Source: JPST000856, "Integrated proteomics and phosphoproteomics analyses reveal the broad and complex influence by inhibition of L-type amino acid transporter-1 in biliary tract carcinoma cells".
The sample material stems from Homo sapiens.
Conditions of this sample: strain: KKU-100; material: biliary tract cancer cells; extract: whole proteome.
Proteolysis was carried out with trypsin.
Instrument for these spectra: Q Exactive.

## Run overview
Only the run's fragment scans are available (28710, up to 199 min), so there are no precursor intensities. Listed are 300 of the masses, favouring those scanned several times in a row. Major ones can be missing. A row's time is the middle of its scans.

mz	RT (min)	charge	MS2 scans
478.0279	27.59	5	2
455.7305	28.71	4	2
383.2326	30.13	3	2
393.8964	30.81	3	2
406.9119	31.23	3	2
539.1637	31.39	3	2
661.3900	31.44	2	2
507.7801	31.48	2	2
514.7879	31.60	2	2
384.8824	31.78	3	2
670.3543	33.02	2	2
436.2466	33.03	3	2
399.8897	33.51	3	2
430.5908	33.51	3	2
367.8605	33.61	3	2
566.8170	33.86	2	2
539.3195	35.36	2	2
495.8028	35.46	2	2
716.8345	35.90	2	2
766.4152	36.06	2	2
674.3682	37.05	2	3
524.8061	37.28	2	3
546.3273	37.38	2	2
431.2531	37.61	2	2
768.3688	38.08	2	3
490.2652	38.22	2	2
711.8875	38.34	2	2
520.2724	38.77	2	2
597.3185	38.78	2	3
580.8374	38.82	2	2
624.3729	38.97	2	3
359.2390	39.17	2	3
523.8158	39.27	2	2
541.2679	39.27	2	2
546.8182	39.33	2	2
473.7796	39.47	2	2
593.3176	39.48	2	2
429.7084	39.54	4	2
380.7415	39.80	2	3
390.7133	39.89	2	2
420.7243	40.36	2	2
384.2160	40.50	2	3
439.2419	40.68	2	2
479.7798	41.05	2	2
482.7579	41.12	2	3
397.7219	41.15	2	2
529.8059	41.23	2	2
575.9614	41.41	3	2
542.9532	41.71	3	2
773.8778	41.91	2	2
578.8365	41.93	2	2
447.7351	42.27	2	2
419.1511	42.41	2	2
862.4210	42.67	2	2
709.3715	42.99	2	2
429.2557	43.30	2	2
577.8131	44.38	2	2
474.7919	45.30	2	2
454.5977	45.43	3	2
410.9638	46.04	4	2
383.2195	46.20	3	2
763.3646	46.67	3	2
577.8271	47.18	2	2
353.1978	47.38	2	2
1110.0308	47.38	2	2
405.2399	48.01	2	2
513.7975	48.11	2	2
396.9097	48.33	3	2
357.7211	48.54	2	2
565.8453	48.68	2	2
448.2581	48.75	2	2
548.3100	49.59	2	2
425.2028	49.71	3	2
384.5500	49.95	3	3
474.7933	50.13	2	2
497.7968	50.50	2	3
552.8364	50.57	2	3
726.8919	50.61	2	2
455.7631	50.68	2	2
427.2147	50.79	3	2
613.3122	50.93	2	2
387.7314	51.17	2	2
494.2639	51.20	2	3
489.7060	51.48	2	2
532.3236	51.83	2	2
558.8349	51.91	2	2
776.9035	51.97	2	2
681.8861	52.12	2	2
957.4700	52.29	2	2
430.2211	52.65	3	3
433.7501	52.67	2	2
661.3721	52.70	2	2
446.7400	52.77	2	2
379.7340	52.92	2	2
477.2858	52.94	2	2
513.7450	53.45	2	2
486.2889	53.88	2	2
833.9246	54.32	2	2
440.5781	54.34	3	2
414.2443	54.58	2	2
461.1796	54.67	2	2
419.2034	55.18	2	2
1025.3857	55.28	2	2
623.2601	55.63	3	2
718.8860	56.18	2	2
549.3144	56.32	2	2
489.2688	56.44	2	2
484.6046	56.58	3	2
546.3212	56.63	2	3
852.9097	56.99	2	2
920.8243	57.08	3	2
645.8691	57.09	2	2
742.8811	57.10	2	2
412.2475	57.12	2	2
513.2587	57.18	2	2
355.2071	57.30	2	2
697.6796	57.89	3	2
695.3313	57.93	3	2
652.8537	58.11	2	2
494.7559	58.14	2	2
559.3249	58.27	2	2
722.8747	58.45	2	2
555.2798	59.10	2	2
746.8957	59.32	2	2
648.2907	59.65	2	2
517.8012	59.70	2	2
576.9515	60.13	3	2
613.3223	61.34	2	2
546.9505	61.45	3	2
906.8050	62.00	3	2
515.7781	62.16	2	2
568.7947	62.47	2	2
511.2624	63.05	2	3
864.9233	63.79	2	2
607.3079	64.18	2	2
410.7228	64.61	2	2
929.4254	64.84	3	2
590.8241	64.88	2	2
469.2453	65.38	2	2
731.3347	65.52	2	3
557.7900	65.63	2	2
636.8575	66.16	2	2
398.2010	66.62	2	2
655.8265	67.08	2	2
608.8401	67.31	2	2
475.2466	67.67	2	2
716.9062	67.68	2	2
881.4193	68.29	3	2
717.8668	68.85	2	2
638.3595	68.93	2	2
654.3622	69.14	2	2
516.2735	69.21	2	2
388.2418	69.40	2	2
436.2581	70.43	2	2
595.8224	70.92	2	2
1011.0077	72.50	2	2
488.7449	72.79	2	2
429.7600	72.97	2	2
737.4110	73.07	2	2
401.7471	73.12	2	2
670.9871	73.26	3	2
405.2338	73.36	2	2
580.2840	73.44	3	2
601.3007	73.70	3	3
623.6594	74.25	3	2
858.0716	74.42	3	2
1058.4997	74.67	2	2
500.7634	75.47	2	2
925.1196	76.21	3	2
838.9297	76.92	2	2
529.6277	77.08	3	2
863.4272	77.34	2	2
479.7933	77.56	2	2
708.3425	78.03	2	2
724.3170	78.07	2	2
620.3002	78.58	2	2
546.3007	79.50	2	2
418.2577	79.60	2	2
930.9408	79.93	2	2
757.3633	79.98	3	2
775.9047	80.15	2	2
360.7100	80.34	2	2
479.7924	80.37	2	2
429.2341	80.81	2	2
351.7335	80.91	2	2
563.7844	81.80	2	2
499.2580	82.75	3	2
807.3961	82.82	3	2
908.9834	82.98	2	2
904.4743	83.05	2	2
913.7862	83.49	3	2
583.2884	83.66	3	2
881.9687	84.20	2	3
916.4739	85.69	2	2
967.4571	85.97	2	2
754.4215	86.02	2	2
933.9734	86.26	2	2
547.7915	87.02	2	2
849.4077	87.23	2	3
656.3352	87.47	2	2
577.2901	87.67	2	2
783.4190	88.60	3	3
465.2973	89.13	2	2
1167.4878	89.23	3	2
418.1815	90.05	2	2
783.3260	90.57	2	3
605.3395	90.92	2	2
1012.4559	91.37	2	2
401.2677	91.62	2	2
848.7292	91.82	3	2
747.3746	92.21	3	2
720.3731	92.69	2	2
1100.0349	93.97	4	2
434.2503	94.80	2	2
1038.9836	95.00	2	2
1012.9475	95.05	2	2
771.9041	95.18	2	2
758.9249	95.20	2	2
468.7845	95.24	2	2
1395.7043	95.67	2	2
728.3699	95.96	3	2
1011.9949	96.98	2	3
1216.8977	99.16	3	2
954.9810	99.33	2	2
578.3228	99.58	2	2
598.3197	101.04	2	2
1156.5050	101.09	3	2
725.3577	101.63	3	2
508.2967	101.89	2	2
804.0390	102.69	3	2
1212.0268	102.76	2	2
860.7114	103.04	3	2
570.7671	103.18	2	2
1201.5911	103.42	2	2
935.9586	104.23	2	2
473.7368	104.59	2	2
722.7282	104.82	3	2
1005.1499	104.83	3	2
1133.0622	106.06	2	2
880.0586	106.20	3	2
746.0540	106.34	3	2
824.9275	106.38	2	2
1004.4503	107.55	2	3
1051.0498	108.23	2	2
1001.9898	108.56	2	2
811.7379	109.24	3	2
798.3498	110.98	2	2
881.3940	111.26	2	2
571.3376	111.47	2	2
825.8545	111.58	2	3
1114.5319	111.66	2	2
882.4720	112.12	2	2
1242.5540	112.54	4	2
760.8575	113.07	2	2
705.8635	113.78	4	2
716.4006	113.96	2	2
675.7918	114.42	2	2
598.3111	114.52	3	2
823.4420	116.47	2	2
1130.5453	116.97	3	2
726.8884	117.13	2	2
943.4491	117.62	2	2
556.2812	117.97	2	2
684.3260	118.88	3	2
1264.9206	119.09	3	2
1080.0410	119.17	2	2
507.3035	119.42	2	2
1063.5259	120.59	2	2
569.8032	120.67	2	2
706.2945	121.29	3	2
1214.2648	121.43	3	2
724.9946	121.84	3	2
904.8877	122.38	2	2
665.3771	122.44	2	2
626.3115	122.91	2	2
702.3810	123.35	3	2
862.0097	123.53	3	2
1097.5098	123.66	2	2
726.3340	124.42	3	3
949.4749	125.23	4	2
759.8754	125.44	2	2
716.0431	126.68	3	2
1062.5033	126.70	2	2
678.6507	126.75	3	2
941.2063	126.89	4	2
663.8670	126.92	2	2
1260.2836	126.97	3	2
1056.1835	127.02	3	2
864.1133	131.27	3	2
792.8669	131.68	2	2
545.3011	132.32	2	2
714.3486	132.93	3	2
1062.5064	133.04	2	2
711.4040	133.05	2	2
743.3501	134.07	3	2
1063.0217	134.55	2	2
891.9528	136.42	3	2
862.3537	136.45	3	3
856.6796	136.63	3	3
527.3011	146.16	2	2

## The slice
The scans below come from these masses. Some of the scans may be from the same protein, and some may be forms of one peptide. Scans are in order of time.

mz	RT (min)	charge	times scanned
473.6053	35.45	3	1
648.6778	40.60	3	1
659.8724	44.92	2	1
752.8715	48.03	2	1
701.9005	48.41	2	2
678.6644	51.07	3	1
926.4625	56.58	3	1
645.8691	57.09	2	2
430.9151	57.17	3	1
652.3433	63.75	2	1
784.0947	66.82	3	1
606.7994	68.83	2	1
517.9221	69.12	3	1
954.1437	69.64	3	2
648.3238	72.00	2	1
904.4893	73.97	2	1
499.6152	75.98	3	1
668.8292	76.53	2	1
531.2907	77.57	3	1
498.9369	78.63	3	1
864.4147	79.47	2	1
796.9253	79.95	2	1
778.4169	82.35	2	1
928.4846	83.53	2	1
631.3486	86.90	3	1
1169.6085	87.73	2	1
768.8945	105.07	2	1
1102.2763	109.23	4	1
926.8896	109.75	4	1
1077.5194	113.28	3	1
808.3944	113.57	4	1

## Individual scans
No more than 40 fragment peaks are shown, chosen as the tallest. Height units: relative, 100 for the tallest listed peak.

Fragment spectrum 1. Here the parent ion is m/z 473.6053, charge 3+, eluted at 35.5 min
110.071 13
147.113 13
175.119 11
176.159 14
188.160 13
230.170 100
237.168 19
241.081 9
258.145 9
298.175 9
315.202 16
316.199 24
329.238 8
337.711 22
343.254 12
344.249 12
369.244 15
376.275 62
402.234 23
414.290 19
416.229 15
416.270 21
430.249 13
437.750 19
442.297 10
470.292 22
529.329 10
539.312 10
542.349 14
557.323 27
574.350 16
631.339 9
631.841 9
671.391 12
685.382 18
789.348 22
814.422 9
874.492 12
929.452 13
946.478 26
Proposed peptides: {"[TMT6plex]-RTSQEDPK[TMT6plex]": 0.99}
Source protein: Condensin complex subunit 1 (NCAPD2, Q15021)
Assigned peaks: cleaved tag at 230.170; y(2) 2+ at 237.168; y(1) at 376.275; b(5) 2+ at 416.229; b(2)-NH3 at 470.292; b(3)-NH3 at 557.323; b(3) at 574.350; b(4)-NH3 at 685.382; b(5)-NH3 at 814.422; b(6)-NH3 at 929.452; b(6) at 946.478

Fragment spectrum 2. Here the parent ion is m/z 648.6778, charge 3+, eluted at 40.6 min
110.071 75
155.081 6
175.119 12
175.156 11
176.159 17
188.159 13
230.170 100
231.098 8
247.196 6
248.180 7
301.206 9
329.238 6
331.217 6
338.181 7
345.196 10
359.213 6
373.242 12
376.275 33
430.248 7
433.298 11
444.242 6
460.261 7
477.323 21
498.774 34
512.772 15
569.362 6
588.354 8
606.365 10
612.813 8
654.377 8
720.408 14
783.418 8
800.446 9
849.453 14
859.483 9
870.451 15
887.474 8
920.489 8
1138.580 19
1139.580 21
Proposed peptides: {"[TMT6plex]-VREGESHAENETK[TMT6plex]": 0.99}
Source protein: Caveolae-associated protein 2 (CAVIN2, O95810)
Assigned peaks: immonium H at 110.071; cleaved tag at 230.170; int ET at 231.098; b(1) at 329.238; y(1) at 376.275; b(6) 2+ at 444.242; y(2) at 477.323; b(7) 2+ at 512.772; y(3)-H2O at 588.354; y(3) at 606.365; b(9) 2+ at 612.813; b(4)-NH3 at 654.377; y(4) at 720.408; b(5)-NH3 at 783.418; b(5) at 800.446; y(5) at 849.453; a(6) at 859.483; b(6)-NH3 at 870.451; b(6) at 887.474; y(6) at 920.489

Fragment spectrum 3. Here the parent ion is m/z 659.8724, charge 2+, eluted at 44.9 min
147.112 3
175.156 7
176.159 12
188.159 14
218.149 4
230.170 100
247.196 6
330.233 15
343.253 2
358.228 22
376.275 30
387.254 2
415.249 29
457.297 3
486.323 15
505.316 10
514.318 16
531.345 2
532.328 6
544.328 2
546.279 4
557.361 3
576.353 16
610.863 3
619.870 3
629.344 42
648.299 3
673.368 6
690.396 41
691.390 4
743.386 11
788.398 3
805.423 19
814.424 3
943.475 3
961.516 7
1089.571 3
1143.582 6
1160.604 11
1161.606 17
Proposed peptides: {"[TMT6plex]-QGVN[Deamidated]NAEK[TMT6plex]": 0.99}
Source protein: Isoform 3 of Glutaminase kidney isoform, mitochondrial (GLS, O94925-3) (or a close relative)
Assigned peaks: cleaved tag at 230.170; a(1) at 330.233; b(1) at 358.228; y(1) at 376.275; a(2) at 387.254; b(2) at 415.249; a(3) at 486.323; y(2) at 505.316; b(3) at 514.318; y(3) at 576.353; b(4) at 629.344; y(4)-NH3 at 673.368; y(4) at 690.396; b(5) at 743.386; y(5)-NH3 at 788.398; y(5) at 805.423; b(6) at 814.424; y(7) at 961.516

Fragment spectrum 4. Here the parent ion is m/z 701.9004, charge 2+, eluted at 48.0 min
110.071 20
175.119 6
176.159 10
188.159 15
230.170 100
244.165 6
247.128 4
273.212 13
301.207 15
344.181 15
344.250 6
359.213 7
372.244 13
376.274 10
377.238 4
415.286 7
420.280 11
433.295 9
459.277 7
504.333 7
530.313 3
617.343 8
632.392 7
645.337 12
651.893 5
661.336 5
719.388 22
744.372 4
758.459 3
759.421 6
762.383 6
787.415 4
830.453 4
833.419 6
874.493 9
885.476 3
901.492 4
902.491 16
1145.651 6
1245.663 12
Proposed peptides: {"[TMT6plex]-ASAAEQRRAGR as its M+1 isotope": 0.75}
Assigned peaks: y(1) at 175.119; cleaved tag at 230.170; a(1) at 273.212; b(1) at 301.207; b(3) at 459.277; b(4) at 530.313; a(6) at 759.421; b(6) at 787.415

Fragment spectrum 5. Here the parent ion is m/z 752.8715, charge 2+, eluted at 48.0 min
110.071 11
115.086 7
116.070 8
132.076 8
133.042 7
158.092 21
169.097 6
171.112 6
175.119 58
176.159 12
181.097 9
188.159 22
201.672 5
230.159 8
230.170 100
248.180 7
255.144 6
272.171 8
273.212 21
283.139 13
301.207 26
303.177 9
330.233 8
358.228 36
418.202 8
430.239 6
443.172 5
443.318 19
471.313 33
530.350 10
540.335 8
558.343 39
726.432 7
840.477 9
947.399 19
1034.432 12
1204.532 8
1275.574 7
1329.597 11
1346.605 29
Proposed peptides: {"[TMT6plex]-AGLSPANC[Carbamidomethyl]QSDR": 0.99}
Source protein: Ribosome biogenesis protein BMS1 homolog (BMS1, Q14692)
Assigned peaks: immonium C(cam) at 133.042; y(1)-NH3 at 158.092; int PA at 169.097; int GL at 171.112; y(1) at 175.119; cleaved tag at 230.170; a(1) at 273.212; int PAN at 283.139; b(1) at 301.207; a(2) at 330.233; b(2) at 358.228; int PANC[Carbamidomethyl] at 443.172; a(3) at 443.318; b(3) at 471.313; a(4) at 530.350; b(4)-H2O at 540.335; b(4) at 558.343; b(6) at 726.432; b(7) at 840.477; y(8) at 947.399; y(9) at 1034.432; y(11) at 1204.532

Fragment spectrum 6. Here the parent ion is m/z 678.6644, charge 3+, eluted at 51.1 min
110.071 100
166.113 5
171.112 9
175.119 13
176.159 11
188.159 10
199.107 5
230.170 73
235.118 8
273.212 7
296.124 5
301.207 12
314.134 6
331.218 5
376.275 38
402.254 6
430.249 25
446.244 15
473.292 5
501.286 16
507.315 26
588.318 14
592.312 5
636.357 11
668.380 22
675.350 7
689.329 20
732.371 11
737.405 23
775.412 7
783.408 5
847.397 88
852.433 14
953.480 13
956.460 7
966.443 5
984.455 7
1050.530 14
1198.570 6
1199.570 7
Proposed peptides: {"[TMT6plex]-AEASSGDHPTDTEMK[TMT6plex]": 0.99}
Source protein: Peptidyl-prolyl cis-trans isomerase FKBP4 (FKBP4, Q02790)
Assigned peaks: immonium H at 110.071; int PT-CO at 171.112; int PT at 199.107; cleaved tag at 230.170; int HP at 235.118; a(1) at 273.212; int PTD-H2O at 296.124; b(1) at 301.207; int PTD at 314.134; y(1) at 376.275; a(2) at 402.254; b(2) at 430.249; a(3) at 473.292; b(3) at 501.286; y(2) at 507.315; b(4) at 588.318; y(3) at 636.357; b(5) at 675.350; b(6) at 732.371; y(4) at 737.405; b(7) at 847.397; y(5) at 852.433; y(6) at 953.480; a(8) at 956.460; b(8)-H2O at 966.443; b(8) at 984.455; y(7) at 1050.530

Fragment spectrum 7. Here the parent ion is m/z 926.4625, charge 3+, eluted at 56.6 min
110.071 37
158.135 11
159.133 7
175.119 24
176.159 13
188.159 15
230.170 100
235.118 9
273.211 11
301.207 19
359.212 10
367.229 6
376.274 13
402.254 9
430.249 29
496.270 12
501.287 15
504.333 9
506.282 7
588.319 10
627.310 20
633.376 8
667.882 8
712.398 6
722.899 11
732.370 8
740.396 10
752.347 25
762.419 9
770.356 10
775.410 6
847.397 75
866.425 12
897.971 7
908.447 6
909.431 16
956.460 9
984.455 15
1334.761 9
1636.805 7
Compared with scan 6, this peptide measures about 743.39 Da heavier. The peaks in common include that scan's b(1), b(2), b(3), b(4), b(6), b(7), b(8) and y(1).
Proposed peptides: {"[TMT6plex]-AEASSGDHPTDTEMK[TMT6plex]EEQK[TMT6plex]": 0.90}
Source protein: Peptidyl-prolyl cis-trans isomerase FKBP4 (FKBP4, Q02790)
Assigned peaks: immonium H at 110.071; cleaved tag at 230.170; int HP at 235.118; a(1) at 273.211; b(1) at 301.207; y(1) at 376.274; a(2) at 402.254; b(2) at 430.249; b(3) at 501.287; y(2) at 504.333; b(4) at 588.319; y(3) at 633.376; b(6) at 732.370; y(4) at 762.419; b(7) at 847.397; a(8) at 956.460; b(8) at 984.455

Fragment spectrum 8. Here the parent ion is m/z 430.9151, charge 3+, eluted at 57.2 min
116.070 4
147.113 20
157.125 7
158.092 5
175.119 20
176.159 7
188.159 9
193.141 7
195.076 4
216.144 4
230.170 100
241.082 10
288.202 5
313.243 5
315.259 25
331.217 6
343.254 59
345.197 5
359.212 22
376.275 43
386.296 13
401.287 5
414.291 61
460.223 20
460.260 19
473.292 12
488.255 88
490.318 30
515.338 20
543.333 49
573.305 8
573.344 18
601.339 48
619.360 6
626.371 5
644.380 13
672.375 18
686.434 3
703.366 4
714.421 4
Proposed peptides: {"[TMT6plex]-LAEEENK[TMT6plex]": 0.98}
Source protein: Peptidyl-prolyl cis-trans isomerase FKBP4 (FKBP4, Q02790)
Assigned peaks: cleaved tag at 230.170; a(1) at 315.259; b(1) at 343.254; y(1) at 376.275; a(2) at 386.296; b(2) at 414.291; y(2)-NH3 at 473.292; y(2) at 490.318; a(3) at 515.338; b(3) at 543.333; y(3) at 619.360; a(4) at 644.380; b(4) at 672.375

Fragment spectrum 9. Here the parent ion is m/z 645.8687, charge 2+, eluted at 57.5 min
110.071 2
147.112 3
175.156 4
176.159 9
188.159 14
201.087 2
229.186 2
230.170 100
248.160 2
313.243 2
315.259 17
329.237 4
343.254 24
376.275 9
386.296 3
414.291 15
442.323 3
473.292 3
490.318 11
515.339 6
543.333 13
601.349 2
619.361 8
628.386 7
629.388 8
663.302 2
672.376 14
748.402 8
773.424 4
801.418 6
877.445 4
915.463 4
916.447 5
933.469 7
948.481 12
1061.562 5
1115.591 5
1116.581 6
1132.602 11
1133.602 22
Same neutral mass as scan 8, at another charge and at about the same time. The peaks in common include that scan's b(1), b(2), b(3), b(4), y(1), y(2) and y(3).
Proposed peptides: {"[TMT6plex]-LAEEENK[TMT6plex]": 0.99}
Source protein: Peptidyl-prolyl cis-trans isomerase FKBP4 (FKBP4, Q02790)
Assigned peaks: int AE at 201.087; cleaved tag at 230.170; a(1) at 315.259; b(1) at 343.254; y(1) at 376.275; a(2) at 386.296; b(2) at 414.291; y(2)-NH3 at 473.292; y(2) at 490.318; a(3) at 515.339; b(3) at 543.333; y(3)-H2O at 601.349; y(3) at 619.361; b(4) at 672.376; y(4) at 748.402; a(5) at 773.424; b(5) at 801.418; y(5) at 877.445; b(6) at 915.463; y(6) at 948.481

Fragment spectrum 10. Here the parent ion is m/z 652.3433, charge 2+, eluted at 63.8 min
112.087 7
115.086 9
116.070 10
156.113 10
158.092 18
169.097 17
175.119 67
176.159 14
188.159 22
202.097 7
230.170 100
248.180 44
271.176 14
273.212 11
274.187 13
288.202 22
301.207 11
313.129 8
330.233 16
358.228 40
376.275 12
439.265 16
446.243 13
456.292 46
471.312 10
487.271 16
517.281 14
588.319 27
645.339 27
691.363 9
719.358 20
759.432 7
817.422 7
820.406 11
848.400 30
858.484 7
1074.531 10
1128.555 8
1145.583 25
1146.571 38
Proposed peptides: {"[TMT6plex]-AGETMEPALR": 0.90}
Source protein: Uridine-cytidine kinase-like 1 (UCKL1, Q9NWZ5)
Assigned peaks: immonium R-NH3 at 112.087; y(1)-NH3 at 158.092; int PA at 169.097; y(1) at 175.119; cleaved tag at 230.170; y(2)-NH3 at 271.176; a(1) at 273.212; y(2) at 288.202; b(1) at 301.207; a(2) at 330.233; b(2) at 358.228; y(4)-NH3 at 439.265; y(4) at 456.292; b(3) at 487.271; b(4) at 588.319; a(5) at 691.363; b(5) at 719.358; y(7) at 817.422; a(6) at 820.406; b(6) at 848.400

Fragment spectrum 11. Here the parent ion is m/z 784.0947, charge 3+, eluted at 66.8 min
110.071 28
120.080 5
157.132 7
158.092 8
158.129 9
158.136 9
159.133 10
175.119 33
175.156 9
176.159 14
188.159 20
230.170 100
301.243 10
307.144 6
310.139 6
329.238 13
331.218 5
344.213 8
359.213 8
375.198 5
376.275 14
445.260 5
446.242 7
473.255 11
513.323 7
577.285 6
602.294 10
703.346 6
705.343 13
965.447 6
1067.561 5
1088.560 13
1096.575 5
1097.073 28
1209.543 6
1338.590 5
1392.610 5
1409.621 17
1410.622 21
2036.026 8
Proposed peptides: {"[TMT6plex]-NEETLREEEEEK[TMT6plex]K[TMT6plex]": 0.90}
Source protein: Small ribosomal subunit protein mS25 (MRPS25, P82663)
Assigned peaks: cleaved tag at 230.170; b(1) at 344.213; y(1) at 376.275; a(2) at 445.260; b(2) at 473.255; b(3) at 602.294; b(4) at 703.346

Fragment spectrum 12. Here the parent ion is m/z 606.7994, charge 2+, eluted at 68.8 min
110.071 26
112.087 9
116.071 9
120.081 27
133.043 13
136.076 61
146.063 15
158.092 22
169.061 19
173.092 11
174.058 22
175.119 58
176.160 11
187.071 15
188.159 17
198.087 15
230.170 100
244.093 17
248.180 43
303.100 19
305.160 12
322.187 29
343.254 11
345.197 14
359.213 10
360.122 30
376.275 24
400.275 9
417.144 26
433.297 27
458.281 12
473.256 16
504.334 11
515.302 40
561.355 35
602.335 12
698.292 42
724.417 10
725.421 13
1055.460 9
Proposed peptides: {"[TMT6plex]-LGN[Deamidated]SC[Carbamidomethyl]EFR": 0.99}
Source protein: Double-stranded RNA-specific adenosine deaminase (ADAR, P55265)
Assigned peaks: immonium R-NH3 at 112.087; immonium F at 120.081; immonium C(cam) at 133.043; y(1)-NH3 at 158.092; y(1) at 175.119; cleaved tag at 230.170; y(2)-NH3 at 305.160; y(2) at 322.187; b(1) at 343.254; b(2) at 400.275; b(3) at 515.302; b(4) at 602.335; y(5) at 698.292

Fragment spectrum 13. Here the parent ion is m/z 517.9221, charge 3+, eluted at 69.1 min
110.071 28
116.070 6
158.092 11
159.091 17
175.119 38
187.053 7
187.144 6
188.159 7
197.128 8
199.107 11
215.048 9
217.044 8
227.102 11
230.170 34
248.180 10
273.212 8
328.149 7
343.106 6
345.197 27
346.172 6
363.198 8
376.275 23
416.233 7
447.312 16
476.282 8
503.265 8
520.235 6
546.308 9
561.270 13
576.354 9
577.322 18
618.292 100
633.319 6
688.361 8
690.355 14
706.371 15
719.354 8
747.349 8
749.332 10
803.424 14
Proposed peptides: {"[TMT6plex]-N[Deamidated]ASDMPETITSR": 0.99}
Source protein: Signal peptide peptidase (HM13, Q8TCT9)
Assigned peaks: y(1)-NH3 at 158.092; y(1) at 175.119; int PE-CO at 199.107; int PE at 227.102; cleaved tag at 230.170; int PET at 328.149; b(1) at 345.197; y(3)-NH3 at 346.172; y(3) at 363.198; b(2) at 416.233; y(4) at 476.282; b(3) at 503.265; b(4) at 618.292; y(6)-H2O at 688.361; y(6) at 706.371; b(5) at 749.332; y(7) at 803.424

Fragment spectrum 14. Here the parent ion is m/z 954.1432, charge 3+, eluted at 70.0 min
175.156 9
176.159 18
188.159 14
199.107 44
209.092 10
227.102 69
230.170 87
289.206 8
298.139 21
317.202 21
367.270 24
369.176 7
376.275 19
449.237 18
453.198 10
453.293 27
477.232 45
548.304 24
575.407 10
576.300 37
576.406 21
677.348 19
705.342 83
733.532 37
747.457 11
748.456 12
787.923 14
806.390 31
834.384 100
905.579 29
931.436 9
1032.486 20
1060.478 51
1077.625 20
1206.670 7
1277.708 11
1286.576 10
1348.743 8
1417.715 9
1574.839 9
Proposed peptides: {"[TMT6plex]-SC[Carbamidomethyl]VEEPEPEPEAAEGDGDK[TMT6plex]K[TMT6plex]": 0.99}
Source protein: Hepatoma-derived growth factor (HDGF, P51858)
Assigned peaks: int EP-CO at 199.107; int EP-H2O at 209.092; int EP at 227.102; cleaved tag at 230.170; a(1) at 289.206; int PEA at 298.139; b(1) at 317.202; y(2) 2+ at 367.270; int PEAA at 369.176; y(1) at 376.275; a(2) at 449.237; int EPEP at 453.198; y(4) 2+ at 453.293; b(2) at 477.232; a(3) at 548.304; b(3) at 576.300; a(4) at 677.348; b(4) at 705.342; y(2) at 733.532; y(11) 2+ at 787.923; a(5) at 806.390; b(5) at 834.384; y(4) at 905.579; b(6) at 931.436; a(7) at 1032.486; b(7) at 1060.478; y(6) at 1077.625; y(7) at 1206.670; y(8) at 1277.708; b(9) at 1286.576; y(9) at 1348.743; y(11) at 1574.839

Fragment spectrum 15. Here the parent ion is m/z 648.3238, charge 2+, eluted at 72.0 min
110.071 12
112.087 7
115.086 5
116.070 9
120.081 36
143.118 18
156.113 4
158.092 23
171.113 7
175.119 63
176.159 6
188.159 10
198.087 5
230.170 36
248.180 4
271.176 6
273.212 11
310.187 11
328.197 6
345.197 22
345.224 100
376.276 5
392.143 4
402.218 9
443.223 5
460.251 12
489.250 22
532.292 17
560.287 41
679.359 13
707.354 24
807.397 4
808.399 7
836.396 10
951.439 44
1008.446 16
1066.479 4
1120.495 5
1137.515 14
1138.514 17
Proposed peptides: {"[TMT6plex]-DGSAFEDGLR": 0.99}
Source protein: Double-stranded RNA-specific adenosine deaminase (ADAR, P55265)
Assigned peaks: immonium R-NH3 at 112.087; immonium F at 120.081; int GL-CO at 143.118; y(1)-NH3 at 158.092; int GL at 171.113; y(1) at 175.119; cleaved tag at 230.170; y(2)-NH3 at 271.176; y(3)-NH3 at 328.197; b(1) at 345.197; y(3) at 345.224; int FED at 392.143; b(2) at 402.218; y(4)-NH3 at 443.223; y(4) at 460.251; b(3) at 489.250; a(4) at 532.292; b(4) at 560.287; a(5) at 679.359; b(5) at 707.354; y(7) at 807.397; a(6) at 808.399; b(6) at 836.396; b(8) at 1008.446

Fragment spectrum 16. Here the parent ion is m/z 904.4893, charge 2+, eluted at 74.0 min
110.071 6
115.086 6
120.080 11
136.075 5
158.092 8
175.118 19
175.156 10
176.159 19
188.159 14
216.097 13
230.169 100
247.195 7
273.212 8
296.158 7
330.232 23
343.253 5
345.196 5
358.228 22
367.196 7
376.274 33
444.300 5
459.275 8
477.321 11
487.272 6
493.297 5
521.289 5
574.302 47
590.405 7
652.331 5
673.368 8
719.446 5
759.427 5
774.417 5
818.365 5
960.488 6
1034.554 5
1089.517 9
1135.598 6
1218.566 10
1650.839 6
Proposed peptides: {"[TMT6plex]-QTDVTGEEELTK[TMT6plex]": 0.99}
Source protein: Mediator of DNA damage checkpoint protein 1 (MDC1, Q14676)
Assigned peaks: cleaved tag at 230.169; a(1) at 330.232; b(1) at 358.228; y(1) at 376.274; b(2) at 459.275; y(2) at 477.321; b(3) at 574.302; y(3) at 590.405; b(4) at 673.368; y(4) at 719.446; b(5) at 774.417; b(7) at 960.488; y(7) at 1034.554; b(8) at 1089.517; y(8) at 1135.598; b(9) at 1218.566

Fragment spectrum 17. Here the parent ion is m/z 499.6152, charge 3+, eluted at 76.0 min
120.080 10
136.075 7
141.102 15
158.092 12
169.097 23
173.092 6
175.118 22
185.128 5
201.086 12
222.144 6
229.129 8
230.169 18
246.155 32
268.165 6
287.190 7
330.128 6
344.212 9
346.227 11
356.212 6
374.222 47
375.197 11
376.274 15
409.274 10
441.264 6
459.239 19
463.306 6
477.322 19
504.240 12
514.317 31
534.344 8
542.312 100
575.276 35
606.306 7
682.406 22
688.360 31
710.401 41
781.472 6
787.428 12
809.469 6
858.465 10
Proposed peptides: {"[TMT6plex]-GSPAPAVLAEEAR": 0.99}
Source protein: Isoform 2 of NADH dehydrogenase [ubiquinone] flavoprotein 3, mitochondrial (NDUFV3, P56181-2)
Assigned peaks: int PA-CO at 141.102; y(1)-NH3 at 158.092; int PA at 169.097; int AE-CO at 173.092; y(1) at 175.118; int LA at 185.128; int AE at 201.086; y(2)-NH3 at 229.129; cleaved tag at 230.169; y(2) at 246.155; int PAV at 268.165; b(1) at 287.190; int AEE at 330.128; a(2) at 346.227; b(2)-H2O at 356.212; b(2) at 374.222; y(3) at 375.197; y(4) at 504.240; a(4) at 514.317; b(4) at 542.312; y(5) at 575.276; a(6) at 682.406; y(6) at 688.360; b(6) at 710.401; a(7) at 781.472; y(7) at 787.428; b(7) at 809.469; y(8) at 858.465

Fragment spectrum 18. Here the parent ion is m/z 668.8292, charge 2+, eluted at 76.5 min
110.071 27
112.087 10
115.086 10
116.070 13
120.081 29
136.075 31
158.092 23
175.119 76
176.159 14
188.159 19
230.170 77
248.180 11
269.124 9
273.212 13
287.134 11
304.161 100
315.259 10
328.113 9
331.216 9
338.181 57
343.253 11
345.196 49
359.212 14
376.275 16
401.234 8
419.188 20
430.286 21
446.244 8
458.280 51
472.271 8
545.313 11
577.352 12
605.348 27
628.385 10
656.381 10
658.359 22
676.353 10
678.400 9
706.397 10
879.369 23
Proposed peptides: {"[TMT6plex]-DIFTPN[Deamidated]DER": 0.90}
Source protein: Exocyst complex component 1 (EXOC1, Q9NV70)
Assigned peaks: immonium R-NH3 at 112.087; immonium F at 120.081; y(1)-NH3 at 158.092; y(1) at 175.119; cleaved tag at 230.170; y(2)-NH3 at 287.134; y(2) at 304.161; int PN[Deamidated]D at 328.113; b(1) at 345.196; y(3) at 419.188; a(2) at 430.286; b(2) at 458.280; a(3) at 577.352; b(3) at 605.348; a(4) at 678.400; b(4) at 706.397

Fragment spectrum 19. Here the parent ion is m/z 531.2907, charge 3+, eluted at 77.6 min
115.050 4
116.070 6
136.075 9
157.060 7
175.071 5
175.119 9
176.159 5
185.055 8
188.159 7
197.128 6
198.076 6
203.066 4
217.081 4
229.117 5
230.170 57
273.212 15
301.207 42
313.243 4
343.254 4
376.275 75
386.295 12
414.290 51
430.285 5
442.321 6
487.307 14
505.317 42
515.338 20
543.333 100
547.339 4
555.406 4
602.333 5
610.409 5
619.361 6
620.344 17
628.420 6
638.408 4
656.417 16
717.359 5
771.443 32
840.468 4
Proposed peptides: {"[TMT6plex]-ALELDSNN[Deamidated]EK[TMT6plex]": 0.85, "[TMT6plex]-ALELDSN[Deamidated]NEK[TMT6plex]": 0.15}
Source protein: Peptidyl-prolyl cis-trans isomerase FKBP4 (FKBP4, Q02790)
Assigned peaks under the best match: int DS-CO at 175.071; int DS-H2O at 185.055; int DS at 203.066; int LD at 229.117; cleaved tag at 230.170; a(1) at 273.212; b(1) at 301.207; y(1) at 376.275; a(2) at 386.295; b(2) at 414.290; y(2)-H2O at 487.307; y(2) at 505.317; a(3) at 515.338; b(3) at 543.333; y(3)-H2O at 602.333; y(3) at 620.344; a(4) at 628.420; b(4)-H2O at 638.408; b(4) at 656.417; y(4)-NH3 at 717.359; b(5) at 771.443; b(6)-H2O at 840.468

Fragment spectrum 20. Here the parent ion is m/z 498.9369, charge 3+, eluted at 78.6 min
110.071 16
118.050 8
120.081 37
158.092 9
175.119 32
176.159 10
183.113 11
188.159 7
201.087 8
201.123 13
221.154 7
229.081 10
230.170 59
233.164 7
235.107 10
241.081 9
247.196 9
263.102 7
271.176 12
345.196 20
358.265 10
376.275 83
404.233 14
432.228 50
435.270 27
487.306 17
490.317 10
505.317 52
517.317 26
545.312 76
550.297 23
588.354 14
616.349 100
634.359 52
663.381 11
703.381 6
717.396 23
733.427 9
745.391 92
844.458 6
Proposed peptides: {"K[TMT6plex]SEEEIDFLR": 0.70, "[TMT6plex]-KSEEEIDFLR": 0.20}
Source protein: Eukaryotic translation initiation factor 3 subunit L (EIF3L, Q9Y262)
Assigned peaks under the best match: immonium F at 120.081; y(1)-NH3 at 158.092; y(1) at 175.119; cleaved tag at 230.170; y(2)-NH3 at 271.176; y(3) at 435.270; y(4) at 550.297; y(5) at 663.381; b(4) at 703.381

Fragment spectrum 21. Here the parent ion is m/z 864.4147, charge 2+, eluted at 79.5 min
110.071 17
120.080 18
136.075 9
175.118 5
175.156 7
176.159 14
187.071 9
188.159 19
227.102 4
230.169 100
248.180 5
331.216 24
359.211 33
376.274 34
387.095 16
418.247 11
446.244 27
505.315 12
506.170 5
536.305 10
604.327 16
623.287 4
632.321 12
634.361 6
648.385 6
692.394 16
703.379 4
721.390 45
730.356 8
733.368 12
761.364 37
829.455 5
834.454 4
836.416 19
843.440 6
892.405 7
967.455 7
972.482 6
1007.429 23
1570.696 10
Proposed peptides: {"[TMT6plex]-ESWEMN[Deamidated]SEEK[TMT6plex]": 0.99}
Source protein: Peptidyl-prolyl cis-trans isomerase FKBP4 (FKBP4, Q02790)
Assigned peaks: cleaved tag at 230.169; a(1) at 331.216; b(1) at 359.211; y(1) at 376.274; a(2) at 418.247; b(2) at 446.244; y(2) at 505.315; a(3) at 604.327; b(3) at 632.321; y(3) at 634.361; y(4)-H2O at 703.379; y(4) at 721.390; a(4) at 733.368; b(4) at 761.364; y(5) at 836.416; b(5) at 892.405; y(6) at 967.455; b(6) at 1007.429

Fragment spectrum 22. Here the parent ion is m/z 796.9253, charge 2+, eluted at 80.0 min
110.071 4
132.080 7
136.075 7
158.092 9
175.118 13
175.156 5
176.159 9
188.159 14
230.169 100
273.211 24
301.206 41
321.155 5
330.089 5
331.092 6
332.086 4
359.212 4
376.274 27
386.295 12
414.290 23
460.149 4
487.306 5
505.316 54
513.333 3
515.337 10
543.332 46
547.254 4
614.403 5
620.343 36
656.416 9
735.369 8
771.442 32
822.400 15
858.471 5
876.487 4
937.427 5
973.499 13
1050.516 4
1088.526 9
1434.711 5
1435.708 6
Compared with scan 19, this peptide measures about 0.99 Da heavier. The peaks in common include that scan's b(1), b(2), b(3), b(4), b(5), y(1), y(2) and y(3).
Proposed peptides: {"[TMT6plex]-ALELDSN[Deamidated]N[Deamidated]EK[TMT6plex]": 0.99}
Source protein: Peptidyl-prolyl cis-trans isomerase FKBP4 (FKBP4, Q02790)
Assigned peaks: cleaved tag at 230.169; a(1) at 273.211; b(1) at 301.206; y(1) at 376.274; a(2) at 386.295; b(2) at 414.290; y(2)-H2O at 487.306; y(2) at 505.316; a(3) at 515.337; b(3) at 543.332; y(3) at 620.343; b(4) at 656.416; y(4) at 735.369; b(5) at 771.442; y(5) at 822.400; b(6) at 858.471; y(6) at 937.427; b(7) at 973.499; y(7) at 1050.516; b(8) at 1088.526

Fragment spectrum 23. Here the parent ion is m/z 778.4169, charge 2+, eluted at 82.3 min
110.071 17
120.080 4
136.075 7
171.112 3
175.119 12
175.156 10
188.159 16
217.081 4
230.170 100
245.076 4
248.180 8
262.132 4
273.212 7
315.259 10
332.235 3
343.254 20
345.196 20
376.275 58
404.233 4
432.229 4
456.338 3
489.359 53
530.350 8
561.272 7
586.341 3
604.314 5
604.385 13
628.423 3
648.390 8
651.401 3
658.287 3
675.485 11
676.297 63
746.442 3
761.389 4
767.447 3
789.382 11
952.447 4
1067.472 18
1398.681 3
Proposed peptides: {"[TMT6plex]-DSEDIYN[Deamidated]LK[TMT6plex]": 0.99}
Source protein: Carboxymethylenebutenolidase homolog (CMBL, Q96DG6)
Assigned peaks: immonium Y at 136.075; int SE at 217.081; cleaved tag at 230.170; int ED at 245.076; b(1) at 345.196; y(1) at 376.275; a(2) at 404.233; b(2) at 432.229; y(2) at 489.359; b(3) at 561.272; y(3) at 604.385; b(4)-H2O at 658.287; b(4) at 676.297; a(5) at 761.389; y(4) at 767.447; b(5) at 789.382; b(6) at 952.447; b(7) at 1067.472

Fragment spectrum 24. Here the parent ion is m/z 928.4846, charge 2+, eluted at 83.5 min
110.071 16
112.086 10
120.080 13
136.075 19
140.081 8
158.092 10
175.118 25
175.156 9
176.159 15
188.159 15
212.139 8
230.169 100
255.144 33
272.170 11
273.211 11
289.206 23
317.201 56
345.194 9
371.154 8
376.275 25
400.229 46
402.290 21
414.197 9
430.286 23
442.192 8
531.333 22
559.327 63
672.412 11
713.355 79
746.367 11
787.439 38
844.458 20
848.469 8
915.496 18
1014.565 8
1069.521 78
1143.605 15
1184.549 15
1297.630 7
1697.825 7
Proposed peptides: {"[TMT6plex]-SLELN[Deamidated]GAVEPSEGAPR": 0.99}
Source protein: Striatin-4 (STRN4, Q9NRL3)
Assigned peaks: immonium R-NH3 at 112.086; y(1)-NH3 at 158.092; y(1) at 175.118; cleaved tag at 230.169; y(2)-NH3 at 255.144; y(2) at 272.170; a(1) at 289.206; b(1) at 317.201; int PSEG at 371.154; y(4) at 400.229; a(2) at 402.290; b(2) at 430.286; int PSEGA at 442.192; a(3) at 531.333; b(3) at 559.327; b(4) at 672.412; y(7) at 713.355; b(5) at 787.439; b(6) at 844.458; b(7) at 915.496; b(8) at 1014.565; y(11) at 1069.521; b(9) at 1143.605; y(12) at 1184.549; y(13) at 1297.630

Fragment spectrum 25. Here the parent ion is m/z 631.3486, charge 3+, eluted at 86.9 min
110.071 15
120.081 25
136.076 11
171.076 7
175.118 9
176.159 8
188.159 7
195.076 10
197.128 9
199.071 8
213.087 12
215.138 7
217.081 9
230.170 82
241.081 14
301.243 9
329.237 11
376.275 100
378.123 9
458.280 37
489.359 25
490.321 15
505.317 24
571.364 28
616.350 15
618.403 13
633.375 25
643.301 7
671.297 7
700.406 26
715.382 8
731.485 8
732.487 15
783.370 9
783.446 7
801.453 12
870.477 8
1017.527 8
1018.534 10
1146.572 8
Proposed peptides: {"[TMT6plex]-VEIETSEEIQEK[TMT6plex]": 0.99}
Source protein: Mediator of DNA damage checkpoint protein 1 (MDC1, Q14676)
Assigned peaks: int SE-H2O at 199.071; int SE at 217.081; cleaved tag at 230.170; a(1) at 301.243; b(1) at 329.237; y(1) at 376.275; b(2) at 458.280; y(2) at 505.317; b(3) at 571.364; y(3)-NH3 at 616.350; y(3) at 633.375; b(4) at 700.406; b(5)-H2O at 783.446; b(5) at 801.453; b(6)-H2O at 870.477; b(7) at 1017.527; b(7) 13C at 1018.534; b(8) at 1146.572

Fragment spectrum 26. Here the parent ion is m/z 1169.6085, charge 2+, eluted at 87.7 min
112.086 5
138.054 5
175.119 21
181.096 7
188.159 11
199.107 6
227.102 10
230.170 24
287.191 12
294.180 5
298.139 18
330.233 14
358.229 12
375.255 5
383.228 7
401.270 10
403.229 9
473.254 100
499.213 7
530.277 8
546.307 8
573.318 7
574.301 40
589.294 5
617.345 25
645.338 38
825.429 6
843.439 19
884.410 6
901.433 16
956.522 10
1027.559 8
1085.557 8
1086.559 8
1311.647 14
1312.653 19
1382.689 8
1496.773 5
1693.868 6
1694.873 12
Proposed peptides: {"[TMT6plex]-GADTAPTLAPEALPSQGEVER": 0.99}
Source protein: Proline-, glutamic acid- and leucine-rich protein 1 (PELP1, Q8IZL8)
Assigned peaks: immonium R-NH3 at 112.086; y(1) at 175.119; int PT-H2O at 181.096; int PT at 199.107; int PE at 227.102; cleaved tag at 230.170; b(1) at 287.191; int APE at 298.139; a(2) at 330.233; b(2) at 358.229; int APTL at 383.228; y(3) at 403.229; b(3) at 473.254; int PSQGE at 499.213; a(4) at 546.307; b(4) at 574.301; y(5) at 589.294; a(5) at 617.345; b(5) at 645.338; b(7)-H2O at 825.429; b(7) at 843.439; y(8)-NH3 at 884.410; y(8) at 901.433; b(8) at 956.522; b(9) at 1027.559; y(10) at 1085.557; y(10) 13C at 1086.559; y(12) at 1311.647; y(12) 13C at 1312.653; y(13) at 1382.689; y(16) at 1693.868

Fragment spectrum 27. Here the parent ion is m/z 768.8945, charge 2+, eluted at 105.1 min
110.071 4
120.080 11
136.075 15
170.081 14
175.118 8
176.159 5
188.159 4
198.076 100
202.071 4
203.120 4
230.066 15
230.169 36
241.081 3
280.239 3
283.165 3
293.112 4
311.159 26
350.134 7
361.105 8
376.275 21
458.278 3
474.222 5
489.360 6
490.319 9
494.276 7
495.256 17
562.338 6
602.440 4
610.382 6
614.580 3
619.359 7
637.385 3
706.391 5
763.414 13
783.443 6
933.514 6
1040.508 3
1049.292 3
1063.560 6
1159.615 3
Proposed peptides: unidentified

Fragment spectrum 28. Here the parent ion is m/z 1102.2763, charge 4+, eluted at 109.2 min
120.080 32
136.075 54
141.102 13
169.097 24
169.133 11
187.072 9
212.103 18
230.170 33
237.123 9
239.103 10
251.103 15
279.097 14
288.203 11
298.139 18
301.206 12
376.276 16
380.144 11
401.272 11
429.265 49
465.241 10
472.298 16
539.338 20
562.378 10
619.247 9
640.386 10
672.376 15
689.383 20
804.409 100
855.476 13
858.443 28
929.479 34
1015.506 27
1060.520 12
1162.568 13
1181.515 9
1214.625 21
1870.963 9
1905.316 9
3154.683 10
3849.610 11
Proposed peptides: {"[TMT6plex]-LEAEGEAMEDAAAPGDDRGGTQEPAPVPAEPFDNTTYK[TMT6plex] as its M+1 isotope": 0.90}
Source protein: Isoform 2 of NADH dehydrogenase [ubiquinone] flavoprotein 3, mitochondrial (NDUFV3, P56181-2)
Assigned peaks: immonium F at 120.080; immonium Y at 136.075; cleaved tag at 230.170; int EPA at 298.139; y(1) at 376.276; b(2) at 472.298; y(2) at 539.338; y(3) at 640.386; b(4) at 672.376; y(5) at 855.476; b(6) at 858.443; b(7) at 929.479; b(8) at 1060.520; y(8) at 1214.625

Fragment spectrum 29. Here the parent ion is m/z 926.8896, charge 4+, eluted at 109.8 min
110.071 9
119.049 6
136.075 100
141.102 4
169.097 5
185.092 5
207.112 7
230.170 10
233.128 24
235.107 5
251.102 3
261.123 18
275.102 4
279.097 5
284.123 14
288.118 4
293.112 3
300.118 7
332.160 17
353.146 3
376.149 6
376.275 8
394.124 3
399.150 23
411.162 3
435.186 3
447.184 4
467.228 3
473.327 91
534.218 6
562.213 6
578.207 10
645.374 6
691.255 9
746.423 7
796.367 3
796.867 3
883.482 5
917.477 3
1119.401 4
Proposed peptides: {"[Acetyl]-SYPADDYESEAAYDPYAYPSDYDMHTGDPK[TMT6plex]": 0.90}
Source protein: Eukaryotic translation initiation factor 3 subunit L (EIF3L, Q9Y262)
Assigned peaks: immonium H at 110.071; immonium Y at 136.075; int PA-CO at 141.102; int PA at 169.097; int PS at 185.092; int AY-CO at 207.112; cleaved tag at 230.170; int YP-CO at 233.128; int AY at 235.107; int DY-CO at 251.102; int YP at 261.123; b(2)-H2O at 275.102; int DY at 279.097; int PAD at 284.123; int SEA at 288.118; b(2) at 293.112; int PSD at 300.118; int YPA at 332.160; int YDP at 376.149; y(1) at 376.275; int DDY at 394.124; int PADD at 399.150; int HTGD at 411.162; int EAAY at 435.186; int YPAD at 447.184; y(2) at 473.327; int PADDY at 562.213; int PSDYD at 578.207; y(4) at 645.374; b(6) at 691.255; y(5) at 746.423; y(12) 2+ at 796.367; y(12) 2+ 13C at 796.867; y(6) at 883.482

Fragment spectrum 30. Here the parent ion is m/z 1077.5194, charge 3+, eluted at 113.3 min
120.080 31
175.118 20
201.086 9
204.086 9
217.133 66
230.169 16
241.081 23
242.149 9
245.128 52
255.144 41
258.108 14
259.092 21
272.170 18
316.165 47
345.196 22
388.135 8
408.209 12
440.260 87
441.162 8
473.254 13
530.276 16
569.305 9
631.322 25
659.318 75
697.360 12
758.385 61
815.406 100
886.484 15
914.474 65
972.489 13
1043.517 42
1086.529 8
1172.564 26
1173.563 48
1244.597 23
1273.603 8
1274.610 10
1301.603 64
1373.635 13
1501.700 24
Proposed peptides: {"[TMT6plex]-DQGEVGVEEEPFALGAEASNFQQEPAPR": 0.99}
Source protein: Isoform 2 of Synaptopodin (SYNPO, Q8N3V7-2) (or a close relative)
Assigned peaks: immonium F at 120.080; y(1) at 175.118; int AE at 201.086; int PF-CO at 217.133; cleaved tag at 230.169; int EE-H2O at 241.081; int ALG at 242.149; int PF at 245.128; y(2)-NH3 at 255.144; int QE at 258.108; int EE at 259.092; y(2) at 272.170; int PFA at 316.165; b(1) at 345.196; int EEE at 388.135; y(4) at 440.260; b(2) at 473.254; b(3) at 530.276; y(5) at 569.305; a(4) at 631.322; b(4) at 659.318; y(6) at 697.360; b(5) at 758.385; b(6) at 815.406; a(7) at 886.484; b(7) at 914.474; y(8) at 972.489; b(8) at 1043.517; y(9) at 1086.529; b(9) at 1172.564; y(10) at 1173.563; y(11) at 1244.597; a(10) at 1273.603; a(10) 13C at 1274.610; b(10) at 1301.603; y(12) at 1373.635; y(14) at 1501.700

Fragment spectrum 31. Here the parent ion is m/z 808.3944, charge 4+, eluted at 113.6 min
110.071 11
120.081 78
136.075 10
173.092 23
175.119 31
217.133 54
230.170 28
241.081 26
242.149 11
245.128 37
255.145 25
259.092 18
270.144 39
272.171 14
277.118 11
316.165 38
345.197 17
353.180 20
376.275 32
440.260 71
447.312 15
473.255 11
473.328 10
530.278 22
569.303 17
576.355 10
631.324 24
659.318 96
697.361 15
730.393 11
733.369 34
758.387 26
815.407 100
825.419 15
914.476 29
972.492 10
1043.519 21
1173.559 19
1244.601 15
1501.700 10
Same neutral mass as scan 30, in a different charge state and at about the same time. Shared peaks include scan 30's y(2), y(4), y(5), y(6), y(8), y(10), y(11) and y(14).
Proposed peptides: {"[TMT6plex]-DQGEVGVEEEPFALGAEASNFQQEPAPR": 0.99}
Source protein: Isoform 2 of Synaptopodin (SYNPO, Q8N3V7-2) (or a close relative)
Assigned peaks: immonium F at 120.081; y(1) at 175.119; int PF-CO at 217.133; cleaved tag at 230.170; int EE-H2O at 241.081; int ALG at 242.149; int PF at 245.128; y(2)-NH3 at 255.145; int EE at 259.092; y(2) at 272.171; int PFA at 316.165; b(1) at 345.197; y(4) at 440.260; b(2) at 473.255; b(3) at 530.278; y(5) at 569.303; a(4) at 631.324; b(4) at 659.318; y(6) at 697.361; a(5) at 730.393; b(5) at 758.387; b(6) at 815.407; y(7) at 825.419; b(7) at 914.476; y(8) at 972.492; b(8) at 1043.519; y(10) at 1173.559; y(11) at 1244.601; y(14) at 1501.700

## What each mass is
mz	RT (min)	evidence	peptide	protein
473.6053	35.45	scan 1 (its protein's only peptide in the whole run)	[TMT6plex]-RTSQEDPK[TMT6plex]	NCAPD2 (rests on one peptide)
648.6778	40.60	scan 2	[TMT6plex]-VREGESHAENETK[TMT6plex]	CAVIN2
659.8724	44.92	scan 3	[TMT6plex]-QGVN[Deamidated]NAEK[TMT6plex]	GLS (or a close relative)
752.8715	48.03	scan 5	[TMT6plex]-AGLSPANC[Carbamidomethyl]QSDR	BMS1
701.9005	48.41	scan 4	[TMT6plex]-ASAAEQRRAGR as its M+1 isotope (uncertain)	-
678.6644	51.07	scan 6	[TMT6plex]-AEASSGDHPTDTEMK[TMT6plex]	FKBP4
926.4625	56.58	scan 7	[TMT6plex]-AEASSGDHPTDTEMK[TMT6plex]EEQK[TMT6plex]	FKBP4
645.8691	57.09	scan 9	[TMT6plex]-LAEEENK[TMT6plex]	FKBP4
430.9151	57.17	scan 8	[TMT6plex]-LAEEENK[TMT6plex]	FKBP4
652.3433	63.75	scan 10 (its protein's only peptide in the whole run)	[TMT6plex]-AGETMEPALR	UCKL1 (rests on one peptide)
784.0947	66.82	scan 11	[TMT6plex]-NEETLREEEEEK[TMT6plex]K[TMT6plex]	MRPS25
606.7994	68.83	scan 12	[TMT6plex]-LGN[Deamidated]SC[Carbamidomethyl]EFR	ADAR
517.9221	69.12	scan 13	[TMT6plex]-N[Deamidated]ASDMPETITSR	HM13
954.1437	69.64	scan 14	[TMT6plex]-SC[Carbamidomethyl]VEEPEPEPEAAEGDGDK[TMT6plex]K[TMT6plex]	HDGF
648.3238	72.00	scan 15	[TMT6plex]-DGSAFEDGLR	ADAR
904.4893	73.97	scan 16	[TMT6plex]-QTDVTGEEELTK[TMT6plex]	MDC1
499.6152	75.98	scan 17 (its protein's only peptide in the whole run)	[TMT6plex]-GSPAPAVLAEEAR	NDUFV3 (rests on one peptide)
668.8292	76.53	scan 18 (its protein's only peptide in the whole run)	[TMT6plex]-DIFTPN[Deamidated]DER	EXOC1 (rests on one peptide)
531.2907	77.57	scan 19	[TMT6plex]-ALELDSNN[Deamidated]EK[TMT6plex] (site uncertain)	FKBP4
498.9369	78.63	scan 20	K[TMT6plex]SEEEIDFLR (site uncertain)	EIF3L
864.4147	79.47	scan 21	[TMT6plex]-ESWEMN[Deamidated]SEEK[TMT6plex]	FKBP4
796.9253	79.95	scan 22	[TMT6plex]-ALELDSN[Deamidated]N[Deamidated]EK[TMT6plex]	FKBP4
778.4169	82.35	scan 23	[TMT6plex]-DSEDIYN[Deamidated]LK[TMT6plex]	CMBL
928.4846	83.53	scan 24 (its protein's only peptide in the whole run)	[TMT6plex]-SLELN[Deamidated]GAVEPSEGAPR	STRN4 (rests on one peptide)
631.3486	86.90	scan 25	[TMT6plex]-VEIETSEEIQEK[TMT6plex]	MDC1
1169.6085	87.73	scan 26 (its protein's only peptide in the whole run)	[TMT6plex]-GADTAPTLAPEALPSQGEVER	PELP1 (rests on one peptide)
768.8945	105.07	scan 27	no label	-
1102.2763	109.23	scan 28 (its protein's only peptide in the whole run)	[TMT6plex]-LEAEGEAMEDAAAPGDDRGGTQEPAPVPAEPFDNTTYK[TMT6plex] as its M+1 isotope	NDUFV3 (rests on one peptide)
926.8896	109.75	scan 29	[Acetyl]-SYPADDYESEAAYDPYAYPSDYDMHTGDPK[TMT6plex]	EIF3L
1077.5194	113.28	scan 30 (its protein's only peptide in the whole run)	[TMT6plex]-DQGEVGVEEEPFALGAEASNFQQEPAPR	SYNPO (or a close relative) (rests on one peptide)
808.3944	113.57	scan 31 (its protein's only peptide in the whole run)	[TMT6plex]-DQGEVGVEEEPFALGAEASNFQQEPAPR	SYNPO (or a close relative) (rests on one peptide)

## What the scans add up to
- Scans 6, 7, 8, 9, 19, 21 and 22: 5 peptides of Peptidyl-prolyl cis-trans isomerase FKBP4 (FKBP4, Q02790). These scans cover residues 257-266, 345-354, 418-424 and 427-445 of its 459 residues.
- Scans 12 and 15: 2 peptides of Double-stranded RNA-specific adenosine deaminase (ADAR, P55265). These scans cover residues 626-633 and 1087-1096 of its 1226 residues.
- Scans 16 and 25: 2 peptides of Mediator of DNA damage checkpoint protein 1 (MDC1, Q14676). These scans cover residues 843-854 and 892-903 of its 2089 residues.
- Scans 17 and 28: 2 peptides of Isoform 2 of NADH dehydrogenase [ubiquinone] flavoprotein 3, mitochondrial (NDUFV3, P56181-2). These scans cover residues 305-317 and 400-437 of its 473 residues.
- Scans 20 and 29: 2 peptides of Eukaryotic translation initiation factor 3 subunit L (EIF3L, Q9Y262). These scans cover residues 2-31 and 207-216 of its 564 residues.